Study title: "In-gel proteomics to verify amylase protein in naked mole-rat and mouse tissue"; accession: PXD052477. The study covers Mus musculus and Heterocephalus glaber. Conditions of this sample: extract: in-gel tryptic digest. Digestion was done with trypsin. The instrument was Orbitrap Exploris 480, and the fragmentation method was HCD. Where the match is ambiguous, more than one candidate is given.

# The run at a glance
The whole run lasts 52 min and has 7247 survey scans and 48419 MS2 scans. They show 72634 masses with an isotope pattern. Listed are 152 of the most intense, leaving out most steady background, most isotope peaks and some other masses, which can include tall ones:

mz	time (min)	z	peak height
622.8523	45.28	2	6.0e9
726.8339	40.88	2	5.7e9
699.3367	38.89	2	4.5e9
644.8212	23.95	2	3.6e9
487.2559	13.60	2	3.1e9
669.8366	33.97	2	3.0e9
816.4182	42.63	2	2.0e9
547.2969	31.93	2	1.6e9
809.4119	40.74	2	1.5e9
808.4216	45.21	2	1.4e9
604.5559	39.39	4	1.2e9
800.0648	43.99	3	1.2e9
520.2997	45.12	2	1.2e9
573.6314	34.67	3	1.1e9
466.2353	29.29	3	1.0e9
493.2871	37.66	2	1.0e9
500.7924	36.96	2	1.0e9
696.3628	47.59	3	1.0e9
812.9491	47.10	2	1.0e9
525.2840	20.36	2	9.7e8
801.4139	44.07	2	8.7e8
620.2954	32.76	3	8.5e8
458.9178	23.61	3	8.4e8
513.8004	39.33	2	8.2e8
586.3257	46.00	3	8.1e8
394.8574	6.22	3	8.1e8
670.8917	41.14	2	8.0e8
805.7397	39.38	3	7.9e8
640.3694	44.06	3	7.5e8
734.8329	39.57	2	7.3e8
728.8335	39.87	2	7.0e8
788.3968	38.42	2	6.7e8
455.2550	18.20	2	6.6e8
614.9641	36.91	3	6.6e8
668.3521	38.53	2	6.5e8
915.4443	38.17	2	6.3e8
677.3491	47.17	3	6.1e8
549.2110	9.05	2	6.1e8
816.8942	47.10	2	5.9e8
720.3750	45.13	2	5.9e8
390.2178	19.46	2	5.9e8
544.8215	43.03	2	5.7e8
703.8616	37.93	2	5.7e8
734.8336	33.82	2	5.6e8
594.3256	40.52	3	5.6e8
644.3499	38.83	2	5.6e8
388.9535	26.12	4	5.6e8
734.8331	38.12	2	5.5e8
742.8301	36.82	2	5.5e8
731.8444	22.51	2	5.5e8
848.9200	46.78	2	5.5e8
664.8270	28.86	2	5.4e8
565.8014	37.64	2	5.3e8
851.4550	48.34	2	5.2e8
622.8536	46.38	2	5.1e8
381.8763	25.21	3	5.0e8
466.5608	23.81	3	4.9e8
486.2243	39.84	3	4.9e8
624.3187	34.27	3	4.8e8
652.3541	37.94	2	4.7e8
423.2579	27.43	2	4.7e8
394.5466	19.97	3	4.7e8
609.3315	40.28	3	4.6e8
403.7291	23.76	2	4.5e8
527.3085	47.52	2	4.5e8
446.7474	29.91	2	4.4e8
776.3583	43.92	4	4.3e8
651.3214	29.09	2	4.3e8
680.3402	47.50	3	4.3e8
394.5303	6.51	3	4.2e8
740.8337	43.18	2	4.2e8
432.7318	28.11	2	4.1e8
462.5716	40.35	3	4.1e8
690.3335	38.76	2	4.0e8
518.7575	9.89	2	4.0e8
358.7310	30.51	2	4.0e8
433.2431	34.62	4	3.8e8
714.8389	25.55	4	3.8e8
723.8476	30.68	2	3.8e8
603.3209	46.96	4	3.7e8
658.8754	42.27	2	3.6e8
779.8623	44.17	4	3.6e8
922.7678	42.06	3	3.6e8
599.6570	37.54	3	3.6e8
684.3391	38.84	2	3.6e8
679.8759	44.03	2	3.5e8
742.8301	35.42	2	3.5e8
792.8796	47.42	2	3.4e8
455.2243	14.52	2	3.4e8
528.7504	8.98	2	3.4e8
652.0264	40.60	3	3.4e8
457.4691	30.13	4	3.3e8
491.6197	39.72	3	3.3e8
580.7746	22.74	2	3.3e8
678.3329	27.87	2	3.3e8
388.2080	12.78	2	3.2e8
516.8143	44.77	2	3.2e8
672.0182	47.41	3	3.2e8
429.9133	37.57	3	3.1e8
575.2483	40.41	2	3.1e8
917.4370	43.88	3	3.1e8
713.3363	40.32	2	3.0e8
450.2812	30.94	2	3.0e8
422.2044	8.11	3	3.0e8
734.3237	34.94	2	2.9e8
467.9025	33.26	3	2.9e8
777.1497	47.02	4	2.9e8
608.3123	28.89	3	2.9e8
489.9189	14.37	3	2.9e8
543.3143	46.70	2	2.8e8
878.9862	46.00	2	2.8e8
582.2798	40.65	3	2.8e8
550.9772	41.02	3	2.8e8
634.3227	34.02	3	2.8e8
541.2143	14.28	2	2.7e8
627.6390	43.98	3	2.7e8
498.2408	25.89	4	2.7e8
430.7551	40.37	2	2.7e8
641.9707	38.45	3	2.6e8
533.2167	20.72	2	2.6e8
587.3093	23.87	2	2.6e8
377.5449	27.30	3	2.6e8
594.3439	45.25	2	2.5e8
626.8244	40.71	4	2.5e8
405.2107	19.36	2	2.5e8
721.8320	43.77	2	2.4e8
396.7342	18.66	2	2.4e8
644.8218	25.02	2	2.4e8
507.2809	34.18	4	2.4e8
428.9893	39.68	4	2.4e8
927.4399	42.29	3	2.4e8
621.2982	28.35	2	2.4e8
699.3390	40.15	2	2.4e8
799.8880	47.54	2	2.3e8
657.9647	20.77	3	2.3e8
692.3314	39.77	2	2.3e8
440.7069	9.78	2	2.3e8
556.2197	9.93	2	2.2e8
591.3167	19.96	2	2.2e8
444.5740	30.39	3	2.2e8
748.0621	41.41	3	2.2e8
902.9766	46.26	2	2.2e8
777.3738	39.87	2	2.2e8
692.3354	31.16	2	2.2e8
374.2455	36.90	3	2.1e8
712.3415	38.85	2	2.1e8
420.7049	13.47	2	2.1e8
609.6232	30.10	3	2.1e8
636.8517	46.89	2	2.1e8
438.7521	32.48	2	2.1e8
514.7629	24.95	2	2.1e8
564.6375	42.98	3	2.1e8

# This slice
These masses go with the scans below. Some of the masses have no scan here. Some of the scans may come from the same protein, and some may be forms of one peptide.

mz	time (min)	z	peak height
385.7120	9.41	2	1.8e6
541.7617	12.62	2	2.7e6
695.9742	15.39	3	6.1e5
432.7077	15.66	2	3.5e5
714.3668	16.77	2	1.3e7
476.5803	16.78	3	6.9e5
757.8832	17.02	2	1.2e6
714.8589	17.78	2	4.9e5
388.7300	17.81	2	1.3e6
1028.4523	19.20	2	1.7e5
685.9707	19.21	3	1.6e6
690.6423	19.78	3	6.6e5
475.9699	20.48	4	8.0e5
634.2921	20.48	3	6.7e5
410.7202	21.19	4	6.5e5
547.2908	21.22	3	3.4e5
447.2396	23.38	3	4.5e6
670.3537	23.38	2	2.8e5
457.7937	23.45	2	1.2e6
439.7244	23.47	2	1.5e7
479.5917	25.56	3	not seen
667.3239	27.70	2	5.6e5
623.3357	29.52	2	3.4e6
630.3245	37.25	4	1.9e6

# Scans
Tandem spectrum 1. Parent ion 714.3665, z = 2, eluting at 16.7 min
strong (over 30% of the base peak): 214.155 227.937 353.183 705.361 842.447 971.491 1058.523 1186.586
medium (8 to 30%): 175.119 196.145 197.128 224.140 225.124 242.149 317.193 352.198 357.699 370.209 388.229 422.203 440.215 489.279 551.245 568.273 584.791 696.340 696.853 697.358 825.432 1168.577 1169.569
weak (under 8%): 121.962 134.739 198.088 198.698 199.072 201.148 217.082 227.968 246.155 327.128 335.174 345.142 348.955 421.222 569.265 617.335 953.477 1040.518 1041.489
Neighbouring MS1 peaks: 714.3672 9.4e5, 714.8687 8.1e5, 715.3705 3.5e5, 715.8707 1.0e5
Proposed peptide: QLQSEQPQTAAAR [99%]
From: V-type proton ATPase subunit H (Atp6v1h, Q8BVE3, Mus musculus)
Assignments:
- y(10), 1058.523
- precursor-H2O^2, 705.361
- y(11), 1186.586
- y(8), 842.447
- a(2), 214.155
- b(3)-NH3, 353.183
- y(9), 971.491
- b(2), 242.149
- b(4)-NH3, 440.215
- y(4), 388.229
- y(5), 489.279
- b(2)-H2O, 224.140
- b(3), 370.209
- b(2)-NH3, 225.124
- b(3)-H2O, 352.198
- y(3), 317.193
- y(7)^2, 357.699
- y(7)-NH3, 697.358
- y(11)-H2O^2, 584.791
- y(11)-H2O, 1168.577
- b(5)-H2O, 568.273
- y(1), 175.119
- internal QSE, 345.142
- y(2), 246.155
- internal SE-H2O, 199.072
- internal QSE-H2O, 327.128
- y(6), 617.335
- y(10)-NH3, 1041.489
- y(9)-H2O, 953.477
- internal SE, 217.082

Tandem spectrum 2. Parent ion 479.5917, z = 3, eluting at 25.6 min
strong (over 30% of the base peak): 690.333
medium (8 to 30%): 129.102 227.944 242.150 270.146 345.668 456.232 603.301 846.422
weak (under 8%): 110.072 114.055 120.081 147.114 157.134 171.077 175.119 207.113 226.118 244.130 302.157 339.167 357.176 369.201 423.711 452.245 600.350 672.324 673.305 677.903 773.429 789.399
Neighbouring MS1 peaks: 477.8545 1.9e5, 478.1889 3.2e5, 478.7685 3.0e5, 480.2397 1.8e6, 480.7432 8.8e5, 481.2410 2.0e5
Proposed peptide: no reliable match

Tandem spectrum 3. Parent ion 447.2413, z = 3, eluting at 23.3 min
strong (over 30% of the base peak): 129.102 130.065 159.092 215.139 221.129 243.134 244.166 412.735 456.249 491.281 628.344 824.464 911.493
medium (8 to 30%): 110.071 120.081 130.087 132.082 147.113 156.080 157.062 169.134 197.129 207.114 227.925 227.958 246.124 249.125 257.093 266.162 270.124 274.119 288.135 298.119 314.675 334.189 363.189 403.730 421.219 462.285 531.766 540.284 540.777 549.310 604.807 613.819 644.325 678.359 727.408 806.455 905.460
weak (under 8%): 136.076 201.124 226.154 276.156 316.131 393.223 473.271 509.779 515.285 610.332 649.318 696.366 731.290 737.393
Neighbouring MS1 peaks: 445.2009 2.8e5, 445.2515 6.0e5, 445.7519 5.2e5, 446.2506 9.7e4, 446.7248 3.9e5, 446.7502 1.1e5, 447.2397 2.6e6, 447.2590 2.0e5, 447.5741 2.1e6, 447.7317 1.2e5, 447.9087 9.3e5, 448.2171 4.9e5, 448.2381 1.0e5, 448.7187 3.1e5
Proposed peptide: LEWSPVHKSEK [99%]
From: V-type proton ATPase subunit H (Atp6v1h, Q8BVE3, Mus musculus)
Assignments:
- a(2), 215.139
- y(7), 824.464
- y(7)^2, 412.735
- imm. W, 159.092
- y(5), 628.344
- y(8), 911.493
- y(8)^2, 456.249
- y(1)-H2O, 129.102
- b(2), 243.134
- y(4), 491.281
- y(3), 363.189
- y(1), 147.113
- y(10)-H2O^2, 604.807
- internal HK, 266.162
- imm. H, 110.071
- internal EW-CO, 288.135
- internal PV-CO, 169.134
- y(9)-NH3^2, 540.777
- y(6), 727.408
- internal EW-H2O, 298.119
- internal WS-CO, 246.124
- internal WS, 274.119
- y(7)-H2O^2, 403.730
- internal PV, 197.129
- internal PVHK, 462.285
- internal PVHKSE, 678.359
- y(1)-NH3, 130.087
- internal PVH, 334.189
- y(5)^2, 314.675
- y(10)^2, 613.819
- y(9)-H2O^2, 540.284
- y(7)-H2O, 806.455
- internal SPVH, 421.219
- y(5)-H2O, 610.332
- y(2), 276.156
- y(4)-H2O, 473.271
- internal EW, 316.131

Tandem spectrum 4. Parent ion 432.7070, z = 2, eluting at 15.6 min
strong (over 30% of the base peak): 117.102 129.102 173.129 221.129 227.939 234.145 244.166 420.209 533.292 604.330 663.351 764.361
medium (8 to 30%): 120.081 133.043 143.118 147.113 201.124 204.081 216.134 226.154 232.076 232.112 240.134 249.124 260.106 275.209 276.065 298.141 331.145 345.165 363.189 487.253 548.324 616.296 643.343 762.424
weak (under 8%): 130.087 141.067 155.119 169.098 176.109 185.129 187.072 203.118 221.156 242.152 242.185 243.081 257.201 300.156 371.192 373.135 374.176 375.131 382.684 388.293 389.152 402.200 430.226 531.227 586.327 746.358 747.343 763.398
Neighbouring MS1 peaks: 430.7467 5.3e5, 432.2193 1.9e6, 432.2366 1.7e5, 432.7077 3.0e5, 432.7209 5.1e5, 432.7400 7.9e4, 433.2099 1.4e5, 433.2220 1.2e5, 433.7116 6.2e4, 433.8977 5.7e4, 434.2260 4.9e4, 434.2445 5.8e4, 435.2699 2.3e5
Proposed peptide: TFEGADPK [70%]
From: Rab GDP dissociation inhibitor (GDI2, A0A0P6J8C2, Heterocephalus glaber), if the peptide is right
Assignments:
- a(2), 221.129
- y(2), 244.166
- y(1)-H2O, 129.102
- y(6), 616.296
- y(1), 147.113
- b(2), 249.124
- y(5), 487.253
- y(2)-H2O, 226.154
- imm. F, 120.081
- y(1)-NH3, 130.087
- internal EGAD, 373.135
- y(4), 430.226

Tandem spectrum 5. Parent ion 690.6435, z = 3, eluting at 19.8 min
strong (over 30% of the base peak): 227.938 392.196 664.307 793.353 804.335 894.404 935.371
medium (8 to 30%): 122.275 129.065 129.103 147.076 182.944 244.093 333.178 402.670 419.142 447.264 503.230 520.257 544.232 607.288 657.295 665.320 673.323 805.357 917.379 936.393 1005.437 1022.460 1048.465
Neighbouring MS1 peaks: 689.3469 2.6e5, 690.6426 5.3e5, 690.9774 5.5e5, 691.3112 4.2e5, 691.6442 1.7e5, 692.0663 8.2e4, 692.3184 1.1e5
Proposed peptide: SSEDKQEMLQTEGSQC[Propionamide]AK [75%]
From: V-type proton ATPase subunit H (Atp6v1h, Q8BVE3, Mus musculus), if the peptide is right
Assignments:
- y(6), 664.307
- y(8), 894.404
- b(8), 935.371
- b(7), 804.335
- y(7), 793.353
- y(3), 392.196
- y(9)-NH3, 1005.437
- y(1)-H2O, 129.103
- y(4)-NH3, 503.230
- b(9), 1048.465
- y(5), 607.288
- a(2), 147.076
- b(7)^2, 402.670
- y(4), 520.257
- b(8)-H2O, 917.379
- y(9), 1022.460
- b(4), 419.142

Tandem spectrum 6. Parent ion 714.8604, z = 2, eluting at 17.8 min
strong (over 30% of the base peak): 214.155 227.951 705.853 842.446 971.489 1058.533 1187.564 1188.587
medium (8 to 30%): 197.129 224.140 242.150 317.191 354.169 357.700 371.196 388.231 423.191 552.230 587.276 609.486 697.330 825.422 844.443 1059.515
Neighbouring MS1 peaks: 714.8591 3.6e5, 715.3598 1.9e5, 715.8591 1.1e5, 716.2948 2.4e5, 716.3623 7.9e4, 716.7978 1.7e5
Against scan 1, this peptide measures about 0.99 Da heavier. Shared peaks include scan 1's b(2), y(3), y(4), y(7)^2, y(8), y(9) and y(10). Shifted by that mass: scan 1's b(3) to 371.196, y(11) to 1187.564.
Proposed peptide: QLQ[Deamidated]SEQPQTAAAR [99%]
From: V-type proton ATPase subunit H (Atp6v1h, Q8BVE3, Mus musculus)
Assignments:
- y(11), 1187.564
- y(10), 1058.533
- precursor-H2O^2, 705.853
- y(8), 842.446
- a(2), 214.155
- y(9), 971.489
- b(3)-NH3, 354.169
- b(2)-H2O, 224.140
- b(2), 242.150
- y(8)-NH3, 825.422
- b(3), 371.196
- y(4), 388.231
- y(7)^2, 357.700
- b(5), 587.276
- y(3), 317.191

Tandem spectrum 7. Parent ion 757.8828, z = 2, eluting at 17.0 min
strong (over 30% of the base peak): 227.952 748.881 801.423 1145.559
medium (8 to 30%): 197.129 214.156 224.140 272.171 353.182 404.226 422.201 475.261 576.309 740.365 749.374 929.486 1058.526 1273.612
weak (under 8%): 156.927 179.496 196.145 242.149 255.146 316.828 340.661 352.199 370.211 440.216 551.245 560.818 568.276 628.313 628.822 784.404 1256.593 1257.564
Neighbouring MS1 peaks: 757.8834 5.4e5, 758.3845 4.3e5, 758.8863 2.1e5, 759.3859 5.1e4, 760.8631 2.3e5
Compared with scan 1, the neutral mass is about 87.03 Da heavier. Recurring here: scan 1's b(2) and b(3). Shifted by that mass: scan 1's y(3) to 404.226 (y(4) here), y(4) to 475.261 (y(5) here), y(5) to 576.309 (y(6) here), y(8) to 929.486 (y(9) here), y(9) to 1058.526 (y(10) here).
Proposed peptide: QLQSEQPQTAAARS [99%]
From: V-type proton ATPase subunit H (Atp6v1h, Q8BVE3, Mus musculus)
Assignments:
- y(8), 801.423
- y(11), 1145.559
- precursor-H2O^2, 748.881
- y(12), 1273.612
- y(9), 929.486
- b(3)-NH3, 353.182
- precursor-NH3^2, 749.374
- y(10), 1058.526
- a(2), 214.156
- y(6), 576.309
- y(5), 475.261
- b(2)-H2O, 224.140
- y(4), 404.226
- b(4)-NH3, 440.216
- b(2), 242.149
- b(3)-H2O, 352.199
- b(3), 370.211
- y(8)-NH3, 784.404
- y(12)-NH3, 1256.593
- b(5)-H2O, 568.276
- y(12)-H2O^2, 628.313

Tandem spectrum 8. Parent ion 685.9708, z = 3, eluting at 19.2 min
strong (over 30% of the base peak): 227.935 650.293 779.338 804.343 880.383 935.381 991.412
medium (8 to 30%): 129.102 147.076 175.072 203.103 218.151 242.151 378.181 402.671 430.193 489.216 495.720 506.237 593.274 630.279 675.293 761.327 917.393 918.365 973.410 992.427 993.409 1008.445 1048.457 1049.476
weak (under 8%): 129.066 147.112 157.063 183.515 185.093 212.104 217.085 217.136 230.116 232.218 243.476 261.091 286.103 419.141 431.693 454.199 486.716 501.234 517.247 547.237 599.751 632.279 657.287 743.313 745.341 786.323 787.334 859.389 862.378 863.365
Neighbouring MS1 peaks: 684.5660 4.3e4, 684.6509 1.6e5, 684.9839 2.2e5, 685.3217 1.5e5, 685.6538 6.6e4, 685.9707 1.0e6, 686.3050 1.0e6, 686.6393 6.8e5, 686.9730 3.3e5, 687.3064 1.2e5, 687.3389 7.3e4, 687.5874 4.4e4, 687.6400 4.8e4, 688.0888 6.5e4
Proposed peptide: SSEDKQEMLQTEGSQC[Carbamidomethyl]AK [99%]
From: V-type proton ATPase subunit H (Atp6v1h, Q8BVE3, Mus musculus)
Assignments:
- y(8), 880.383
- y(6), 650.293
- b(8), 935.381
- b(7), 804.343
- y(7), 779.338
- y(9)-NH3, 991.412
- y(3), 378.181
- b(9), 1048.457
- y(7)-H2O, 761.327
- y(9), 1008.445
- y(1)-H2O, 129.102
- y(9)-H2O^2, 495.720
- b(2), 175.072
- y(5), 593.274
- b(11)-H2O^2, 630.279
- b(6), 675.293
- b(7)^2, 402.671
- y(4)-NH3, 489.216
- y(4), 506.237
- internal LQ, 242.151
- a(2), 147.076
- b(8)-NH3, 918.365
- y(2), 218.151
- b(5), 547.237
- b(6)-H2O, 657.287
- b(4), 419.141
- internal KQEM, 517.247
- internal EDKQ, 501.234
- y(6)-H2O, 632.279
- y(1), 147.112
- internal QT-H2O, 212.104
- y(8)-NH3, 863.365
- b(2)-H2O, 157.063
- y(8)-H2O^2, 431.693
- y(8)-H2O, 862.378
- b(7)-H2O, 786.323
- internal QT, 230.116
- b(3)-H2O, 286.103
- internal EM, 261.091

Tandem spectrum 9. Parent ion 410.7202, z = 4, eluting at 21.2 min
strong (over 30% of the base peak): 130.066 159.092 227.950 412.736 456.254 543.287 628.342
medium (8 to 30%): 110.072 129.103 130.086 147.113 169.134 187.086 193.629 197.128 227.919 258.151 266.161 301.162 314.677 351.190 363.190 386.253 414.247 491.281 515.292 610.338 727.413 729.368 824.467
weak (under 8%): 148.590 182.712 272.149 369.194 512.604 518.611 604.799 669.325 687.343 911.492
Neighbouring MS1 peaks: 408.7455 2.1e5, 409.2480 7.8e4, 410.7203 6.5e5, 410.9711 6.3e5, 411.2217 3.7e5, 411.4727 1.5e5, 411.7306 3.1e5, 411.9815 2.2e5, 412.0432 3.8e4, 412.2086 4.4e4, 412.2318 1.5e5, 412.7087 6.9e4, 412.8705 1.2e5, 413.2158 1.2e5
Compared with scan 3, the neutral mass is about 300.15 Da heavier. The peaks in common include scan 3's y(4), y(5), y(5)^2, y(6), y(7), y(7)^2, y(8) and y(8)^2. Shifted by that mass: that scan's b(2) to 543.287 (b(5) here).
Proposed peptide: SGRLEWSPVHKSEK [99%]
From: V-type proton ATPase subunit H (Atp6v1h, Q8BVE3, Mus musculus)
Assignments:
- b(5), 543.287
- y(7)^2, 412.736
- imm. W, 159.092
- y(2)-NH3^2, 130.066
- y(8)^2, 456.254
- y(5), 628.342
- y(1)-H2O, 129.103
- b(3), 301.162
- a(5), 515.292
- imm. H, 110.072
- y(3), 363.190
- y(4), 491.281
- y(6), 727.413
- b(6), 729.368
- y(7), 824.467
- b(4), 414.247
- y(1), 147.113
- y(5)^2, 314.677
- internal PV, 197.128
- a(4), 386.253
- y(5)-H2O, 610.338
- y(1)-NH3, 130.086
- internal PV-CO, 169.134
- internal HK, 266.161
- b(5)^2, 272.149
- y(10)-H2O^2, 604.799
- y(8), 911.492

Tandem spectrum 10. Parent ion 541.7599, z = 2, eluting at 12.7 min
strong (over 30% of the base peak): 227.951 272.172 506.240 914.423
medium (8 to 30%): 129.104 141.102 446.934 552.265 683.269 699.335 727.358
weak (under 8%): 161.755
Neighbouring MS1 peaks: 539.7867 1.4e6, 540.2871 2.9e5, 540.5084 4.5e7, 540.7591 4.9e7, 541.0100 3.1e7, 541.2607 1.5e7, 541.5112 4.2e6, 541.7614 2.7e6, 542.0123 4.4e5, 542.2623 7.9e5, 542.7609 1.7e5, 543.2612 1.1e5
Proposed peptide: APSQFSSSGSK [90%]
From: Interactor protein for cytohesin exchange factors 1 (Ipcef1, Q5DU31, Mus musculus)
Assignments:
- y(9), 914.423
- y(10)^2, 506.240
- y(7), 699.335
- y(6), 552.265
- a(2), 141.102

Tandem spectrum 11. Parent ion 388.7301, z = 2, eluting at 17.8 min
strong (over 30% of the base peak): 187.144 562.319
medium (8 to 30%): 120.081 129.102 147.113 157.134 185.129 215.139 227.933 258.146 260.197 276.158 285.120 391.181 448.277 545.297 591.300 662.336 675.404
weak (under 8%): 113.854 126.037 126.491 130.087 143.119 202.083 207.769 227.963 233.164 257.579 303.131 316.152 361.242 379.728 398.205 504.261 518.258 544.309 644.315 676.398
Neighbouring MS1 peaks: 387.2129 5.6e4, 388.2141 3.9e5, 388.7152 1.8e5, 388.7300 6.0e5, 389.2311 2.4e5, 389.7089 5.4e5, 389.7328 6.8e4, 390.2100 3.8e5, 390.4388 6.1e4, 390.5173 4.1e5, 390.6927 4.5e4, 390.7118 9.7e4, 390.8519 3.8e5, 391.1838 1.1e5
Proposed peptide: TLNSTLK [99%]
From: Interactor protein for cytohesin exchange factors 1 (Ipcef1, Q5DU31, Mus musculus)
Assignments:
- a(2), 187.144
- y(5), 562.319
- y(6), 675.404
- internal NST-H2O, 285.120
- y(1)-H2O, 129.102
- y(1), 147.113
- y(4), 448.277
- b(2), 215.139
- y(5)-NH3, 545.297
- y(2), 260.197
- internal NS, 202.083
- y(3), 361.242
- b(4)-H2O, 398.205
- y(5)-H2O, 544.309
- internal NST, 303.131
- y(1)-NH3, 130.087
- precursor-H2O^2, 379.728

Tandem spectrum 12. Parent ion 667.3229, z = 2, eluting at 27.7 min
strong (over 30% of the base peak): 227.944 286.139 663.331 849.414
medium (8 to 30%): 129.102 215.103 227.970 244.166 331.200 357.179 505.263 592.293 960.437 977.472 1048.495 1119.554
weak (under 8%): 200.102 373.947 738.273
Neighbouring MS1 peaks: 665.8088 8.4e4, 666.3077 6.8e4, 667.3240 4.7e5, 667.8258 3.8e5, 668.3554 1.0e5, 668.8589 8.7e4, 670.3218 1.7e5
Proposed peptide: VDAAQWASSSSPK [99%]
From: a variant or close relative of Interactor protein for cytohesin exchange factors 1 (Ipcef1, Q5DU31, Mus musculus)
Assignments:
- y(8), 849.414
- b(3), 286.139
- y(7), 663.331
- b(2), 215.103
- y(6), 592.293
- y(2), 244.166
- y(9), 977.472
- y(9)-NH3, 960.437
- y(11), 1119.554
- y(10), 1048.495
- b(4), 357.179
- y(5), 505.263
- y(1)-H2O, 129.102
- y(3), 331.200
- internal AQ, 200.102

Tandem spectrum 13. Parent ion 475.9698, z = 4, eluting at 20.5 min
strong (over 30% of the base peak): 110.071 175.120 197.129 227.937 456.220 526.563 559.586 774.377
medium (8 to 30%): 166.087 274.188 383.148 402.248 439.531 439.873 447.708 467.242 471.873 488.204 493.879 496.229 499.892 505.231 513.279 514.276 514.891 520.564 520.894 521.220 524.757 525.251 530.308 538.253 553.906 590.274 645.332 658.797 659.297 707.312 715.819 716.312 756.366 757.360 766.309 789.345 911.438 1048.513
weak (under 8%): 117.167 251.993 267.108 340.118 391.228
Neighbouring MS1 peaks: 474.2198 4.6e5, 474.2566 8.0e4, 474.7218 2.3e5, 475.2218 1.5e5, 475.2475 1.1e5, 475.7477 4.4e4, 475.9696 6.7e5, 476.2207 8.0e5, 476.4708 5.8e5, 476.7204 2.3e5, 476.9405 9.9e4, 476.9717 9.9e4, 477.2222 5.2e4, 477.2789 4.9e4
Proposed peptide: [Gln->pyro-Glu]-QLVM[Oxidation]NHMHHEDQQVR [98%]
From: V-type proton ATPase subunit H (Atp6v1h, Q8BVE3, Mus musculus)
Assignments:
- a(2), 197.129
- imm. H, 110.071
- y(12)^3, 526.563
- y(7)^2, 456.220
- y(6), 774.377
- y(13)^3, 559.586
- y(1), 175.120
- y(5), 645.332
- y(4), 530.308
- y(2), 274.188
- y(7), 911.438
- y(6)-NH3, 757.360
- y(4)-NH3, 513.279
- y(3), 402.248
- y(9)^2, 590.274
- y(11)^2, 715.819
- y(10)^2 isotope, 659.297
- y(10)^2, 658.797
- y(8)^2, 524.757
- y(12)^2, 789.345
- y(10)^3, 439.531
- y(8), 1048.513
- y(11)-NH3^2, 707.312
- y(6)-H2O, 756.366
- y(7)-NH3^2, 447.708
- internal NHM, 383.148
- internal HE, 267.108

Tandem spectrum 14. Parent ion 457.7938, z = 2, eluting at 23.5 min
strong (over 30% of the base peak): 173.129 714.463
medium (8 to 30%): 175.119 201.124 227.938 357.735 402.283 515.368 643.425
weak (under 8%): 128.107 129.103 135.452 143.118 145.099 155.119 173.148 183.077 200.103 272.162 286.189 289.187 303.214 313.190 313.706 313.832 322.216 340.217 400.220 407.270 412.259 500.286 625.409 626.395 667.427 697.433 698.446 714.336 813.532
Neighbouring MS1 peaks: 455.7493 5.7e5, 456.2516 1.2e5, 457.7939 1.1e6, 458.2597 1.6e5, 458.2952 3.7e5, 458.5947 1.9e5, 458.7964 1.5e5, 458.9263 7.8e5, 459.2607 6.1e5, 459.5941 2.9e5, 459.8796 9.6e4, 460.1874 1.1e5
Proposed peptide: SLAQKVLR [95%]
From: Tetratricopeptide repeat protein 7A (Ttc7a, Q8BGB2, Mus musculus)
Assignments:
- y(6), 714.463
- a(2), 173.129
- y(5), 643.425
- b(2), 201.124
- y(4), 515.368
- y(6)^2, 357.735
- y(1), 175.119
- y(6)-NH3, 697.433
- internal AQ, 200.103
- y(5)-NH3^2, 313.706
- y(5)^2, 322.216
- b(3), 272.162
- y(5)-NH3, 626.395
- b(4), 400.220
- internal LAQ, 313.190

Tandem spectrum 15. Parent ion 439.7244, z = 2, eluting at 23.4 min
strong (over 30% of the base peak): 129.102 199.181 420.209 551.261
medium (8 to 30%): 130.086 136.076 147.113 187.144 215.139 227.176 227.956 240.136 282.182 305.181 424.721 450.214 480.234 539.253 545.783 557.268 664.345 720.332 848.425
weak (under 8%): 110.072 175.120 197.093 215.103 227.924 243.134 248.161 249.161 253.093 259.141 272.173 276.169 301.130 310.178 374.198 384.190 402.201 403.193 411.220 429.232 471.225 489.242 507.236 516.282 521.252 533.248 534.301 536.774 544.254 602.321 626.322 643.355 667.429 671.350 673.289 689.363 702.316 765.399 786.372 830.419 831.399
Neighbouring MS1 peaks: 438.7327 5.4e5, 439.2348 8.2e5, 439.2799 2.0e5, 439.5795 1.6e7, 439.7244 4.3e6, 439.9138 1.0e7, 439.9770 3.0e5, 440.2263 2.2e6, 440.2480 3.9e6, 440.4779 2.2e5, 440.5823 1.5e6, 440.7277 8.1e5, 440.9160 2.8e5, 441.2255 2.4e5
Proposed peptide: unknown
Some peaks fit a peptide that may have been co-isolated: LILEKYHDGTK, 3+, precursor 439.58. Ions: y(1) 147.113, b(2) 227.176, y(2) 248.161, y(3) 305.181, y(4) 420.209, y(5) 557.268, y(6) 720.332, y(7) 848.425

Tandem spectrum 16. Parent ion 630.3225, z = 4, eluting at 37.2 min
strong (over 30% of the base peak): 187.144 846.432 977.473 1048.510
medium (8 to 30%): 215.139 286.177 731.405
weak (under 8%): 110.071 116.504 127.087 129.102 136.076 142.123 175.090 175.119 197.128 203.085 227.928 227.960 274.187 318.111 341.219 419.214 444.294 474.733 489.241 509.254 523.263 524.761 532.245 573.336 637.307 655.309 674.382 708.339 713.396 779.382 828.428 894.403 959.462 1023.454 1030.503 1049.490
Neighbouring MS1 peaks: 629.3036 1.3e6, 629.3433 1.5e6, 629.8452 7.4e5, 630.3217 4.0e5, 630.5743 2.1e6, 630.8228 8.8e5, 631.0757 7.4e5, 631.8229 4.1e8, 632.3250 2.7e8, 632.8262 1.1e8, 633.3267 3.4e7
Proposed peptide: no peptide assigned

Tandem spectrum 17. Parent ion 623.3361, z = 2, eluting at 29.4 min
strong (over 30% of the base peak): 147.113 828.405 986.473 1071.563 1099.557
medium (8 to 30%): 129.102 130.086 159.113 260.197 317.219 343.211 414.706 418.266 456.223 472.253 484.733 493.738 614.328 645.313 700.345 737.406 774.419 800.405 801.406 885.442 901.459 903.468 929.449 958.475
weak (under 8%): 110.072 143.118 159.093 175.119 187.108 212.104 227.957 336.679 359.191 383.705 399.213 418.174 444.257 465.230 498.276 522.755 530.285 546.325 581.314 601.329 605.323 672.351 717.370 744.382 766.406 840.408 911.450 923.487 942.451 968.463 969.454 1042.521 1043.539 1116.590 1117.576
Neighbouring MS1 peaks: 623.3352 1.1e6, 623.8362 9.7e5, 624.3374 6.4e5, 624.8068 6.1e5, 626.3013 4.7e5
Proposed peptide: VSERPAC[Carbamidomethyl]VSLK [55%]
From: Breast cancer type 2 susceptibility protein homolog (Brca2, A0AAX6PL14, Heterocephalus glaber), if the peptide is right
Assignments:
- b(9), 986.473
- a(10), 1071.563
- y(1), 147.113
- b(10), 1099.557
- y(1)-H2O, 129.102
- y(1)-NH3, 130.086
- precursor-H2O^2, 614.328
- y(7), 774.419
- b(4), 472.253
- a(2), 159.113
- b(9)-H2O^2, 484.733
- y(2), 260.197
- a(9), 958.475
- b(9)^2, 493.738
- internal AC[Carbamidomethyl]VS, 418.174
- b(2), 187.108
- b(9)-NH3, 969.454
- y(9)^2, 530.285
- a(4), 444.257
- b(9)-H2O, 968.463

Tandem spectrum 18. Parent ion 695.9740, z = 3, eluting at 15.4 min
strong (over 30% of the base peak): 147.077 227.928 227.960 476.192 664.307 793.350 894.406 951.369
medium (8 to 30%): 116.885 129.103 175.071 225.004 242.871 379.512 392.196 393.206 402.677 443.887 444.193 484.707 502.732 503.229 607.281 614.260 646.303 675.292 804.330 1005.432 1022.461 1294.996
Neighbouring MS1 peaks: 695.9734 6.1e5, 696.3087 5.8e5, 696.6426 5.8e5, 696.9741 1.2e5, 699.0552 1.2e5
Compared with scan 8, this peptide measures about 30.01 Da heavier. Recurring here: scan 8's b(2), b(6), b(7) and b(7)^2.
Proposed peptide: SSEDKQEM[Oxidation]LQTEGSQC[Propionamide]AK [75%]
From: V-type proton ATPase subunit H (Atp6v1h, Q8BVE3, Mus musculus), if the peptide is right
Assignments:
- y(8), 894.406
- y(6), 664.307
- y(7), 793.350
- b(8), 951.369
- b(8)^2, 476.192
- a(2), 147.077
- y(3), 392.196
- b(7), 804.330
- y(4)-NH3, 503.229
- y(9)-NH3, 1005.432
- y(1)-H2O, 129.103
- y(5), 607.281
- y(9), 1022.461
- b(2), 175.071
- y(6)-H2O, 646.303
- b(7)^2, 402.677
- b(6), 675.292
- y(9)-H2O^2, 502.732

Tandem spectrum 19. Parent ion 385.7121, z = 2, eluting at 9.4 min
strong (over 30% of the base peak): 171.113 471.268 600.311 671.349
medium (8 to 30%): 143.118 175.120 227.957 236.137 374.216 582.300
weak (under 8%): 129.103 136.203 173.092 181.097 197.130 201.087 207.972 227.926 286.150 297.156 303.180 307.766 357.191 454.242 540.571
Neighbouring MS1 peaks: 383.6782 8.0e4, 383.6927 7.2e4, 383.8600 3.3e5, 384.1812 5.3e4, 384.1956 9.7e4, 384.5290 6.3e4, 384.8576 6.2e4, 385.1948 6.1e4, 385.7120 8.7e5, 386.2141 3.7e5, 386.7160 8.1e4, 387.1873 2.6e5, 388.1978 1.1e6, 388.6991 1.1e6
Proposed peptide: VAEPAQR [99%]
From: Copine-6 (Cpne6, Q9Z140, Mus musculus)
Assignments:
- y(4), 471.268
- y(6), 671.349
- b(2), 171.113
- y(5), 600.311
- a(2), 143.118
- y(4)^2, 236.137
- y(3), 374.216
- y(5)-H2O, 582.300
- y(1), 175.120
- y(4)-NH3, 454.242
- internal PAQ, 297.156
- y(2), 303.180
- y(3)-NH3, 357.191
- internal AE-CO, 173.092
- internal AE, 201.087
- y(2)-NH3, 286.150

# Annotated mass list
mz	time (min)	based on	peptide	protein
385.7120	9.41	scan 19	VAEPAQR	Cpne6
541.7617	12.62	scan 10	APSQFSSSGSK	Ipcef1
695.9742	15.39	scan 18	SSEDKQEM[Oxidation]LQTEGSQC[Propionamide]AK (uncertain)	Atp6v1h, if the peptide is right
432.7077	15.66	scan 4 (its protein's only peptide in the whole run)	TFEGADPK (uncertain)	GDI2, if the peptide is right (rests on one peptide)
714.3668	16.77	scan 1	QLQSEQPQTAAAR	Atp6v1h
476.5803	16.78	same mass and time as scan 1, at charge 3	QLQSEQPQTAAAR	Atp6v1h
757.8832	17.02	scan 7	QLQSEQPQTAAARS	Atp6v1h
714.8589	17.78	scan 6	QLQ[Deamidated]SEQPQTAAAR	Atp6v1h
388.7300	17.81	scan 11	TLNSTLK	Ipcef1
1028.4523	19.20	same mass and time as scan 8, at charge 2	SSEDKQEMLQTEGSQC[Carbamidomethyl]AK	Atp6v1h
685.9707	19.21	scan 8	SSEDKQEMLQTEGSQC[Carbamidomethyl]AK	Atp6v1h
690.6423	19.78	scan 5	SSEDKQEMLQTEGSQC[Propionamide]AK (uncertain)	Atp6v1h, if the peptide is right
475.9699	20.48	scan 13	[Gln->pyro-Glu]-QLVM[Oxidation]NHMHHEDQQVR	Atp6v1h
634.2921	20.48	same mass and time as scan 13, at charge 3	[Gln->pyro-Glu]-QLVM[Oxidation]NHMHHEDQQVR	Atp6v1h
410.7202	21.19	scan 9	SGRLEWSPVHKSEK	Atp6v1h
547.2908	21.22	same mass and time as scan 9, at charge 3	SGRLEWSPVHKSEK	Atp6v1h
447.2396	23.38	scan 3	LEWSPVHKSEK	Atp6v1h
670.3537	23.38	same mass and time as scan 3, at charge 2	LEWSPVHKSEK	Atp6v1h
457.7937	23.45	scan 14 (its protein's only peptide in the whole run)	SLAQKVLR	Ttc7a (rests on one peptide)
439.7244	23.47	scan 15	not assigned	-
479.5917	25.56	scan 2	not assigned	-
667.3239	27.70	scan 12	VDAAQWASSSSPK	a variant or close relative of Ipcef1
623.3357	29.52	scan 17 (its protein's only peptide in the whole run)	VSERPAC[Carbamidomethyl]VSLK (uncertain)	Brca2, if the peptide is right (rests on one peptide)
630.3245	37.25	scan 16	not assigned	-

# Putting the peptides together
- Scans 1, 3, 6, 7, 8, 9 and 13: 6 peptides of V-type proton ATPase subunit H (Atp6v1h, Q8BVE3, Mus musculus). These scans cover residues 58-75, 361-374, 435-449 and 470-483 of its 483 residues. Scans 5 and 18 may belong here too.
- Scans 10, 11 and 12: 3 peptides of Interactor protein for cytohesin exchange factors 1 (Ipcef1, Q5DU31, Mus musculus) or of its close relatives.